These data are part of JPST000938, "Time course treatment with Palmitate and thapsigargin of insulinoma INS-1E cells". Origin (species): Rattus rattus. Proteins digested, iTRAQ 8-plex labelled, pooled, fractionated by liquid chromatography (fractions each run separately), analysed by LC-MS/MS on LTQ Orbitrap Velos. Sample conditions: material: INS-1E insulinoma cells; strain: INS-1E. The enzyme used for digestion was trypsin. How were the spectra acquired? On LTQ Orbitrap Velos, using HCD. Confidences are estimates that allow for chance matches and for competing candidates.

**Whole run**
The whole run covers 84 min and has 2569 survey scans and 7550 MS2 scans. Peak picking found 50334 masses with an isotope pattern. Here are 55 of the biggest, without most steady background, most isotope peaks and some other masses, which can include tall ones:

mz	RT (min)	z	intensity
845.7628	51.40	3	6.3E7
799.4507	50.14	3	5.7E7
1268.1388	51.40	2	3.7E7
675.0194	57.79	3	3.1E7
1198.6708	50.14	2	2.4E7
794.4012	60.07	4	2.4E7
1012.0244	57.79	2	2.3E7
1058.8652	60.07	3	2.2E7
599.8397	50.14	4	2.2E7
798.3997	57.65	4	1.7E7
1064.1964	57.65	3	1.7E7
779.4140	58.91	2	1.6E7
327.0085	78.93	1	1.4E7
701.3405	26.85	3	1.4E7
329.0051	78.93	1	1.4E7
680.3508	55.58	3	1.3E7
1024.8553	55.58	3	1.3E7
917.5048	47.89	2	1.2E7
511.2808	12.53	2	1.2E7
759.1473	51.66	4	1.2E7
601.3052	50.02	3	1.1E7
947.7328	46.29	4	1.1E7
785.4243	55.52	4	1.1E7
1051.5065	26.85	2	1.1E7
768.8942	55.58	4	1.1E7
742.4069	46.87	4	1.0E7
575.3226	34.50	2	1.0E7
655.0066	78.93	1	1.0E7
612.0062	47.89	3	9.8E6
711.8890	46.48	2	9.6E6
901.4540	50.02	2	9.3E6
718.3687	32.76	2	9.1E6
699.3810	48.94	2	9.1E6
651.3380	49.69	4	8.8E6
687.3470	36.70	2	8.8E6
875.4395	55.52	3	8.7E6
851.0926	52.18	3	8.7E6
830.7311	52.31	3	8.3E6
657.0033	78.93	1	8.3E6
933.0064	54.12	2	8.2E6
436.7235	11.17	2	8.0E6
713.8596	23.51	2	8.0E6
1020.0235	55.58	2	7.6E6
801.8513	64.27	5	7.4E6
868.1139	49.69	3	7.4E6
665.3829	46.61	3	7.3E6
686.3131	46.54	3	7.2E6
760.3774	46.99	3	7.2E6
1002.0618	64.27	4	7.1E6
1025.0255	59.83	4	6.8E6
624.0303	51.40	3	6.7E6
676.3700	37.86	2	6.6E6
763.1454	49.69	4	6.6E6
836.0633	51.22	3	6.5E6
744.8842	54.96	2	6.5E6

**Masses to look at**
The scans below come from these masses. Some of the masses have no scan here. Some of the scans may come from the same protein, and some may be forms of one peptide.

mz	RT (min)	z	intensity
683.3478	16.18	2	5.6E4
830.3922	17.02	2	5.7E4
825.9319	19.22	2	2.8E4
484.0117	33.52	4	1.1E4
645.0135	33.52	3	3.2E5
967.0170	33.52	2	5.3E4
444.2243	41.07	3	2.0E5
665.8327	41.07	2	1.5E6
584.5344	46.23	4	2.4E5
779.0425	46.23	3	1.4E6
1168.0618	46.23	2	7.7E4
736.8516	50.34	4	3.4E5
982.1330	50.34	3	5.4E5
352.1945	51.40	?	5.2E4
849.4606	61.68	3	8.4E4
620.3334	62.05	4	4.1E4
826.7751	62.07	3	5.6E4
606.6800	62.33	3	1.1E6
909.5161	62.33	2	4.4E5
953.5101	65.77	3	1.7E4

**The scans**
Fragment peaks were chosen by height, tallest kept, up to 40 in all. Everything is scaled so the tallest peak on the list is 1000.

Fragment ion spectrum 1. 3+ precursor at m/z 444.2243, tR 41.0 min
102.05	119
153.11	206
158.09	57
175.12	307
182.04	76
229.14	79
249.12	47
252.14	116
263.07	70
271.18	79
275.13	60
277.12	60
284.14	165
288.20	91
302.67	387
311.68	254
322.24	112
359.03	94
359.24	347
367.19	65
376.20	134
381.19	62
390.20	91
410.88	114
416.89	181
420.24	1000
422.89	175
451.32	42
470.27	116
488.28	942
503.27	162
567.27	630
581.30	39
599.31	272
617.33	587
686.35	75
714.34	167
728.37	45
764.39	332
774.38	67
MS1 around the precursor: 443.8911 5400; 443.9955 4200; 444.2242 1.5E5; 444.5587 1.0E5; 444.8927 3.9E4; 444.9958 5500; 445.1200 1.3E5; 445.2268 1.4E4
Sequence: [iTRAQ8plex]-DM[Oxidation]FEEALR [99%]
Protein: DNA replication licensing factor MCM4 (Mcm4, A6JSR9, Rattus norvegicus)
Ions assigned: 175.12: y1, 288.20: y2, 359.24: y3, 488.28: y4, 617.33: y5, 764.39: y6, 420.24: b1, 567.27: b2, 714.34: b3, 158.09: y1-NH3, 271.18: y2-NH3, 470.27: y4-H2O, 599.31: y5-H2O, 503.27: b2-CH4SO, 686.35: a3, 422.89: parent-CH4SO+++, 249.12: internal-FE-CO, 277.12: internal-FE, 102.05: imm E

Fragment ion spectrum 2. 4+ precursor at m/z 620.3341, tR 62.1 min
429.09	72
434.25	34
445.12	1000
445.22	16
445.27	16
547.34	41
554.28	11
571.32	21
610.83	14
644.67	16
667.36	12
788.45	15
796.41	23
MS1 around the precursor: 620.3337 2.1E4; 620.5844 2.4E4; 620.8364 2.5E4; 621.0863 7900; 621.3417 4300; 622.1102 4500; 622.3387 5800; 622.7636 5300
Sequence: [iTRAQ8plex]-ELPSGVEELLNLGHDPLADR [90%]
Protein: Major vault protein (Mvp, Q62667, Rattus norvegicus)
Ions assigned: 571.32: y5, 554.28: y10++, 610.83: y11++, 667.36: y12++, 796.41: y14++, 644.67: y18+++, 434.25: b1, 547.34: b2, 788.45: b5

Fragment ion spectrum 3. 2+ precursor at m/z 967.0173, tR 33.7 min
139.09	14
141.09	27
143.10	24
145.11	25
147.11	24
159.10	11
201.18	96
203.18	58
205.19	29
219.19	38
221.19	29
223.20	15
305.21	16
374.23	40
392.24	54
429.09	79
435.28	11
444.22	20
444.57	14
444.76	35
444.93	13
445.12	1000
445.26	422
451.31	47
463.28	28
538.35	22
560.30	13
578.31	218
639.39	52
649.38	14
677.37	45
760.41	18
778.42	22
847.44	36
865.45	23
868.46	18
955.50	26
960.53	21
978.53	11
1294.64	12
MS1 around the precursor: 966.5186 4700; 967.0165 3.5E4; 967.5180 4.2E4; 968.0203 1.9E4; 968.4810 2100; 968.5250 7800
Sequence: [iTRAQ8plex]-SADVTSLSGGDTSK[iTRAQ8plex] [99%]
Protein: Phosphatidylinositol 4-phosphate 3-kinase C2 domain-containing subunit alpha (Pik3c2a, D3ZTF6, Rattus norvegicus)
Ions assigned: 451.31: y1, 538.35: y2, 639.39: y3, 868.46: y6, 955.50: y7, 392.24: b1, 463.28: b2, 578.31: b3, 677.37: b4, 778.42: b5, 865.45: b6, 978.53: b7, 1294.64: b11, 560.30: b3-H2O, 760.41: b5-H2O, 847.44: b6-H2O, 960.53: b7-H2O, 435.28: a2, 649.38: a4, 305.21: intact tag

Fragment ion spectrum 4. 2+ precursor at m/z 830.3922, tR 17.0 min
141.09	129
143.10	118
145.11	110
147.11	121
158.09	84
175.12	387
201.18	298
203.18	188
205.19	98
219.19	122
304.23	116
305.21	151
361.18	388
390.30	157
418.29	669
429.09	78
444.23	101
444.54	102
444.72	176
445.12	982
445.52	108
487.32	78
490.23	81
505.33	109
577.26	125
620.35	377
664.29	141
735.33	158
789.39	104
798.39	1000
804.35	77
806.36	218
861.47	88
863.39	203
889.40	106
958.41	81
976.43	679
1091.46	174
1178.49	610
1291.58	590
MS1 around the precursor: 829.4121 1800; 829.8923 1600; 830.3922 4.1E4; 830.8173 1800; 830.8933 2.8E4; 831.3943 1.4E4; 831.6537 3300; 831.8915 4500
Sequence: [iTRAQ8plex]-LSDSM[Oxidation]AASSEGER [99%]
Protein: Thyroid hormone receptor interactor 11 (Trip11, A0A8I5ZKA2, Rattus norvegicus)
Ions assigned: 175.12: y1, 361.18: y3, 490.23: y4, 577.26: y5, 664.29: y6, 735.33: y7, 806.36: y8, 418.29: b1, 505.33: b2, 620.35: b3, 158.09: y1-NH3, 889.40: y9-CH4SO, 976.43: y10-CH4SO, 1091.46: y11-CH4SO, 1178.49: y12-CH4SO, 487.32: b2-H2O, 861.47: b6-CH4SO, 390.30: a1, 798.39: parent-CH4SO++, 305.21: intact tag

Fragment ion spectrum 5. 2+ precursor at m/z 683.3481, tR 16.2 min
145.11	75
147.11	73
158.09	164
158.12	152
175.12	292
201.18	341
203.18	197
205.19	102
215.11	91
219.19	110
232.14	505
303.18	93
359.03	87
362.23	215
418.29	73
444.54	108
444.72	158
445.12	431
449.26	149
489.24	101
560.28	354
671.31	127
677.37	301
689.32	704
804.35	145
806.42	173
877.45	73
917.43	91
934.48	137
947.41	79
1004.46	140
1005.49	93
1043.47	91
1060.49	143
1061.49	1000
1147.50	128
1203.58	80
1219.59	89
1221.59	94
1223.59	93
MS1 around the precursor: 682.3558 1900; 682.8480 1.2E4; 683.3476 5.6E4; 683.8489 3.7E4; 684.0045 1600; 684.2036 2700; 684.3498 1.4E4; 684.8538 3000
Sequence: [iTRAQ8plex]-GSLDEAGAEGR [99%]
Protein: DENN domain containing 6A (Dennd6a, D4A544, Rattus norvegicus)
Ions assigned: 175.12: y1, 232.14: y2, 489.24: y5, 560.28: y6, 689.32: y7, 804.35: y8, 917.43: y9, 1004.46: y10, 362.23: b1, 449.26: b2, 677.37: b4, 806.42: b5, 877.45: b6, 934.48: b7, 158.09: y1-NH3, 215.11: y2-NH3, 671.31: y7-H2O

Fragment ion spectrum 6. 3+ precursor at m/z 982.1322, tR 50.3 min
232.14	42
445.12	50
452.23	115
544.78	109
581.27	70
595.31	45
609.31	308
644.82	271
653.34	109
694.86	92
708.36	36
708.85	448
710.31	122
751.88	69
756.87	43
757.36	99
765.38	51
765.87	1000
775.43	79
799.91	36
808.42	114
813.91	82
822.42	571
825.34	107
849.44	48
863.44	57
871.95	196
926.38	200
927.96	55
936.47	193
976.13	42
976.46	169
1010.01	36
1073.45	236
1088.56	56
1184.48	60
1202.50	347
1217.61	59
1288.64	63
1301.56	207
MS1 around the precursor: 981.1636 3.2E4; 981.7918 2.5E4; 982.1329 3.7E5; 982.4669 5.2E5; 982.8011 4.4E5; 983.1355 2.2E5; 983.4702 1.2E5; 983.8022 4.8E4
Sequence: [iTRAQ8plex]-ARENPSEEAQNLVEFTDEEGYGR [99%]
Protein: Splicing factor 3a, subunit 3 (Sf3a3, Q4KLI7, Rattus norvegicus)
Ions assigned: 232.14: y2, 452.23: y4, 581.27: y5, 710.31: y6, 825.34: y7, 926.38: y8, 1073.45: y9, 1202.50: y10, 1301.56: y11, 775.43: b4, 1088.56: b7, 544.78: b7++, 1217.61: b8, 609.31: b8++, 1288.64: b9, 644.82: b9++, 708.85: b10++, 765.87: b11++, 822.42: b12++, 871.95: b13++, 936.47: b14++, 1010.01: b15++, 1184.48: y10-H2O, 756.87: b11-H2O++, 757.36: b11-NH3++, 813.91: b12-NH3++, 863.44: b13-NH3++, 927.96: b14-NH3++, 976.13: parent-H2O+++, 976.46: parent-NH3+++

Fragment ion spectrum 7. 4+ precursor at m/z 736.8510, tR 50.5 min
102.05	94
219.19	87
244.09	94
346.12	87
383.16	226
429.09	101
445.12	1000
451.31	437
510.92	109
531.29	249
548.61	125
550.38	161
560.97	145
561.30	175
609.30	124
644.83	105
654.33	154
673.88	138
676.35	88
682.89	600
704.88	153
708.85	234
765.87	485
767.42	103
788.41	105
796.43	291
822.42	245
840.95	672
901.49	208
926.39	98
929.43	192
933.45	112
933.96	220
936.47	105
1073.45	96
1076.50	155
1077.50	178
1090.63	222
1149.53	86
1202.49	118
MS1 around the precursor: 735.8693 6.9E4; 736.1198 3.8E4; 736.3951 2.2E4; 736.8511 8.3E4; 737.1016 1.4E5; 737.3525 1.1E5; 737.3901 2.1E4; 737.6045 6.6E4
The same neutral mass as scan 6, in a different charge state and at about the same time. Shared peaks include scan 6's b9++, b10++, b11++, b12++, b14++, y8, y9 and y10.
Sequence: [iTRAQ8plex]-ARENPSEEAQNLVEFTDEEGYGR [90%]
Protein: Splicing factor 3a, subunit 3 (Sf3a3, Q4KLI7, Rattus norvegicus)
Ions assigned: 926.39: y8, 1073.45: y9, 1202.49: y10, 609.30: b8++, 644.83: b9++, 708.85: b10++, 765.87: b11++, 822.42: b12++, 936.47: b14++, 346.12: internal-SEE, 102.05: imm E

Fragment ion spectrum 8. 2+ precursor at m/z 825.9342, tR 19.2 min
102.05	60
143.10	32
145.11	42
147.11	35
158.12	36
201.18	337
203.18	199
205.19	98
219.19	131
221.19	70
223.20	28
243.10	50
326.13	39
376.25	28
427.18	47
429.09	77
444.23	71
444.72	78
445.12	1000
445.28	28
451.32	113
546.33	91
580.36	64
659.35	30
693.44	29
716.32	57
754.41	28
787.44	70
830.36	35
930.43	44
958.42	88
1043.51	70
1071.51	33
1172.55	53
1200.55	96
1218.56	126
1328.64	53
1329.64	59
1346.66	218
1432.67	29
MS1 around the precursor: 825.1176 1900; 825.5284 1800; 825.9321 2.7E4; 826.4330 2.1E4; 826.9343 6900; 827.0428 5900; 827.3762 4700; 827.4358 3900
Sequence: [Acetyl]-AETTDRNQIEK[iTRAQ8plex] [99%]
Protein: tRNA pseudouridine(38/39) synthase (Pus3, A6JYL0, Rattus norvegicus)
Ions assigned: 451.32: y1, 580.36: y2, 693.44: y3, 546.33: y6++, 243.10: b2, 716.32: b6, 830.36: b7, 958.42: b8, 1071.51: b9, 1200.55: b10, 326.13: b3-H2O, 427.18: b4-H2O, 930.43: a8, 1043.51: a9, 1172.55: a10, 102.05: imm E

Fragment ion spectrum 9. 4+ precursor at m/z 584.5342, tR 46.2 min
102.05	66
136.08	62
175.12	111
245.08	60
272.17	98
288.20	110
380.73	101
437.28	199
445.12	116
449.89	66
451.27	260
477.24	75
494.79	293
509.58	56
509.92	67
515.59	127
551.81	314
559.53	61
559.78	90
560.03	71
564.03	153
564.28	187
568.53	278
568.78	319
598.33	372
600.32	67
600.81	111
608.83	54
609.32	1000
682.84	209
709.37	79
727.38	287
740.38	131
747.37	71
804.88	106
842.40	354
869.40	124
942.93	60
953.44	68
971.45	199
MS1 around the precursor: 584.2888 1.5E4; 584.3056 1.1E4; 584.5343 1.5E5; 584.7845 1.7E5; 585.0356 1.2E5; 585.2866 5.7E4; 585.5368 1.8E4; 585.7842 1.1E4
Sequence: [iTRAQ8plex]-RGEIIDNDM[Oxidation]EDEFYLR [99%]
Protein: Beta-catenin-like protein 1 (Ctnnbl1, Q4V8K2, Rattus norvegicus)
Ions assigned: 175.12: y1, 288.20: y2, 451.27: y3, 598.33: y4, 727.38: y5, 842.40: y6, 971.45: y7, 380.73: b4++, 437.28: b5++, 494.79: b6++, 551.81: b7++, 609.32: b8++, 682.84: b9++, 747.37: b10++, 804.88: b11++, 869.40: b12++, 942.93: b13++, 709.37: y5-H2O, 953.44: y7-H2O, 600.32: b8-H2O++, 600.81: b8-NH3++, 568.53: parent-CH4SO++++, 245.08: internal-ED, 102.05: imm E, 136.08: imm Y, 568.78: parent-CH4SO++++ iso1

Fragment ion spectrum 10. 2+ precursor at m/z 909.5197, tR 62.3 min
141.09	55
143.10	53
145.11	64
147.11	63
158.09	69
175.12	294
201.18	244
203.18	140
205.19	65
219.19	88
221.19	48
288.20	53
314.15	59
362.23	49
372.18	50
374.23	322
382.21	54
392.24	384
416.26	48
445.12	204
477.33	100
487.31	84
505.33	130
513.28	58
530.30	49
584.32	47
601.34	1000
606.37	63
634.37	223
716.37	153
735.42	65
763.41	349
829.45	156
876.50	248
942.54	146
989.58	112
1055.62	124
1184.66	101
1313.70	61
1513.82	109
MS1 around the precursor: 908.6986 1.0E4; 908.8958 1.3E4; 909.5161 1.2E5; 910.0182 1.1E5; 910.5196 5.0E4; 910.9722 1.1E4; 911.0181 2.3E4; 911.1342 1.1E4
Sequence: [iTRAQ8plex]-SLEELLLDANQLR [99%]
Protein: Scribble planar cell polarity protein (Scrib, A0ABK0LKA1, Rattus norvegicus)
Ions assigned: 175.12: y1, 288.20: y2, 416.26: y3, 530.30: y4, 601.34: y5, 716.37: y6, 829.45: y7, 942.54: y8, 1055.62: y9, 1184.66: y10, 1313.70: y11, 392.24: b1, 505.33: b2, 634.37: b3, 763.41: b4, 876.50: b5, 989.58: b6, 158.09: y1-NH3, 513.28: y4-NH3, 584.32: y5-NH3, 487.31: b2-H2O, 477.33: a2, 606.37: a3, 735.42: a4, 314.15: internal-ANQ, 372.18: internal-LEE

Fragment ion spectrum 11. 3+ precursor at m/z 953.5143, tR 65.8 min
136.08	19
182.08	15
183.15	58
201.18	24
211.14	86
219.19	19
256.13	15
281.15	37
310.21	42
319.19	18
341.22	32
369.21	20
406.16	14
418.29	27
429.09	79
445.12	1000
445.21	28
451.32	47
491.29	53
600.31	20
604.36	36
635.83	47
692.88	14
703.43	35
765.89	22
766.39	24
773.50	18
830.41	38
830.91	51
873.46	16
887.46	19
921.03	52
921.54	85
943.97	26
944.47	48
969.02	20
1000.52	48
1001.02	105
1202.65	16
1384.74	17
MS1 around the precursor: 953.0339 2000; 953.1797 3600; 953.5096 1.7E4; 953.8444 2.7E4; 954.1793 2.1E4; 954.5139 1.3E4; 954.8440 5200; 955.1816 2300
Sequence: [iTRAQ8plex]-EGIVQTEQIRSLSEAM[Oxidation]SVEK[iTRAQ8plex] [90%]
Protein: Parafibromin (Cdc73, F2Z3T0, Rattus norvegicus)
Ions assigned: 451.32: y1, 604.36: b3, 703.43: b4

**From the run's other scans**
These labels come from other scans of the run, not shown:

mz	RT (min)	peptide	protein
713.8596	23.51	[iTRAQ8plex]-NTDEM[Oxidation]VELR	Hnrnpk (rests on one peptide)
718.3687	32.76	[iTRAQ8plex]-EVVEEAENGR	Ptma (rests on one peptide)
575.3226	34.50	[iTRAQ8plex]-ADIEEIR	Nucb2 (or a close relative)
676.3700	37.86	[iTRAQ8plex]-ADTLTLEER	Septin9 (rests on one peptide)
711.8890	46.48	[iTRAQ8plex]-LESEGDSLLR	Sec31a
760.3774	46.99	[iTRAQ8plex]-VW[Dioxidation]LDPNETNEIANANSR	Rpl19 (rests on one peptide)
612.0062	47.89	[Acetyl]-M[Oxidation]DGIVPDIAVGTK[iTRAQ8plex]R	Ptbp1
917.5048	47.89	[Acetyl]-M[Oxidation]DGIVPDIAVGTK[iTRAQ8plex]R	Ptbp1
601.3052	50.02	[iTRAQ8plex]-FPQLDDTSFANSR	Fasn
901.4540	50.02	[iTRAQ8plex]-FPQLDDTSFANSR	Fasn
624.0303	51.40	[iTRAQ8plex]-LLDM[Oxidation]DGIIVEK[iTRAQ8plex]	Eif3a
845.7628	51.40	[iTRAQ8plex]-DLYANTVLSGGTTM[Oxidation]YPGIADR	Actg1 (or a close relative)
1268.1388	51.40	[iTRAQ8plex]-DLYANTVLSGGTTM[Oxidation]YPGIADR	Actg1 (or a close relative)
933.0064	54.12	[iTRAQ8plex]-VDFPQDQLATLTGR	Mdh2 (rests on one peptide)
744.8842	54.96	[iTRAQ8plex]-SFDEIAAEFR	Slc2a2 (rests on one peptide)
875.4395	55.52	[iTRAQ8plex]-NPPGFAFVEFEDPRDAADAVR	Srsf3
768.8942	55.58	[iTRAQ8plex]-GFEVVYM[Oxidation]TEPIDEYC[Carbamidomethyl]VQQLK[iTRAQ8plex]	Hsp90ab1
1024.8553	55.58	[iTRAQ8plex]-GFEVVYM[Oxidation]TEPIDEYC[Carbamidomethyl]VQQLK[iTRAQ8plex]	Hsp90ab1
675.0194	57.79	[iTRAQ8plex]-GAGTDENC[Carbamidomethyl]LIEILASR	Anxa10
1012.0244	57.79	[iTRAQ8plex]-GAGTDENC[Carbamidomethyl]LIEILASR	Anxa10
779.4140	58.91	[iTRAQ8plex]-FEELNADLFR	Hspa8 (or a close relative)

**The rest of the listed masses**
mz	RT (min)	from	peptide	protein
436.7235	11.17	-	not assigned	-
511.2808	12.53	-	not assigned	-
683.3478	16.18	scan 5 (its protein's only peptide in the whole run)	[iTRAQ8plex]-GSLDEAGAEGR	Dennd6a (rests on one peptide)
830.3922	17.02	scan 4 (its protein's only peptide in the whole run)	[iTRAQ8plex]-LSDSM[Oxidation]AASSEGER	Trip11 (rests on one peptide)
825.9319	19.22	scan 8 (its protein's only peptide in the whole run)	[Acetyl]-AETTDRNQIEK[iTRAQ8plex]	Pus3 (rests on one peptide)
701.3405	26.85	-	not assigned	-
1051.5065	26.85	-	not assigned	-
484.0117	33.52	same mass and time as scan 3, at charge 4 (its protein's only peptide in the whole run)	[iTRAQ8plex]-SADVTSLSGGDTSK[iTRAQ8plex]	Pik3c2a (rests on one peptide)
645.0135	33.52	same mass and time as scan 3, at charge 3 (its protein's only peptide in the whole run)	[iTRAQ8plex]-SADVTSLSGGDTSK[iTRAQ8plex]	Pik3c2a (rests on one peptide)
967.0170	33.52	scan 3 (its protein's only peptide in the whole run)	[iTRAQ8plex]-SADVTSLSGGDTSK[iTRAQ8plex]	Pik3c2a (rests on one peptide)
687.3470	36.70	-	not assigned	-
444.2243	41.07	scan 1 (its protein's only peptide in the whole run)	[iTRAQ8plex]-DM[Oxidation]FEEALR	Mcm4 (rests on one peptide)
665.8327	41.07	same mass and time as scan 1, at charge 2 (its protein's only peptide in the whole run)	[iTRAQ8plex]-DM[Oxidation]FEEALR	Mcm4 (rests on one peptide)
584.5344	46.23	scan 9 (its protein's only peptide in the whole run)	[iTRAQ8plex]-RGEIIDNDM[Oxidation]EDEFYLR	Ctnnbl1 (rests on one peptide)
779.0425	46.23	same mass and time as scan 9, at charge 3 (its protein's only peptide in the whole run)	[iTRAQ8plex]-RGEIIDNDM[Oxidation]EDEFYLR	Ctnnbl1 (rests on one peptide)
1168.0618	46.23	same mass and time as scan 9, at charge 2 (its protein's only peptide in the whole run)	[iTRAQ8plex]-RGEIIDNDM[Oxidation]EDEFYLR	Ctnnbl1 (rests on one peptide)
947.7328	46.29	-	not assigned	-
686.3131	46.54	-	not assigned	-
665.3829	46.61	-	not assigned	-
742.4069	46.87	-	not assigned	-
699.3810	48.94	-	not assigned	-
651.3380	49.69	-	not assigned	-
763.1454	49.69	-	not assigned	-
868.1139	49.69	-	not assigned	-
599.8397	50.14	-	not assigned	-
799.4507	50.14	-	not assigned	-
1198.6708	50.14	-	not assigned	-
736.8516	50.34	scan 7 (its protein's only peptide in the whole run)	[iTRAQ8plex]-ARENPSEEAQNLVEFTDEEGYGR	Sf3a3 (rests on one peptide)
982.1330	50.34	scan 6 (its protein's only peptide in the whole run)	[iTRAQ8plex]-ARENPSEEAQNLVEFTDEEGYGR	Sf3a3 (rests on one peptide)
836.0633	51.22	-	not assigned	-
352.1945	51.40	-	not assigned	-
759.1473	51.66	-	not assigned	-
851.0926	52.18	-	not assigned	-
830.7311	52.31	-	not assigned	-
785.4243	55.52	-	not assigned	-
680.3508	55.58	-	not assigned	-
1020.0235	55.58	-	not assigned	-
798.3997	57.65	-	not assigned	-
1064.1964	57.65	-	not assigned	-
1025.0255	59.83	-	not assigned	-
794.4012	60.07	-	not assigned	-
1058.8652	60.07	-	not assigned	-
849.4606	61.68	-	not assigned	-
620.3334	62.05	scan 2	[iTRAQ8plex]-ELPSGVEELLNLGHDPLADR	Mvp
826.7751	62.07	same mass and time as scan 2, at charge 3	[iTRAQ8plex]-ELPSGVEELLNLGHDPLADR	Mvp
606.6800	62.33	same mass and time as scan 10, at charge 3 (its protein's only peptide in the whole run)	[iTRAQ8plex]-SLEELLLDANQLR	Scrib (rests on one peptide)
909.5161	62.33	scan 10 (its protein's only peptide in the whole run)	[iTRAQ8plex]-SLEELLLDANQLR	Scrib (rests on one peptide)
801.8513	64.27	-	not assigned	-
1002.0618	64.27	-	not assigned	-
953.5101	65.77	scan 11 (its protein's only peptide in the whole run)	[iTRAQ8plex]-EGIVQTEQIRSLSEAM[Oxidation]SVEK[iTRAQ8plex]	Cdc73 (rests on one peptide)
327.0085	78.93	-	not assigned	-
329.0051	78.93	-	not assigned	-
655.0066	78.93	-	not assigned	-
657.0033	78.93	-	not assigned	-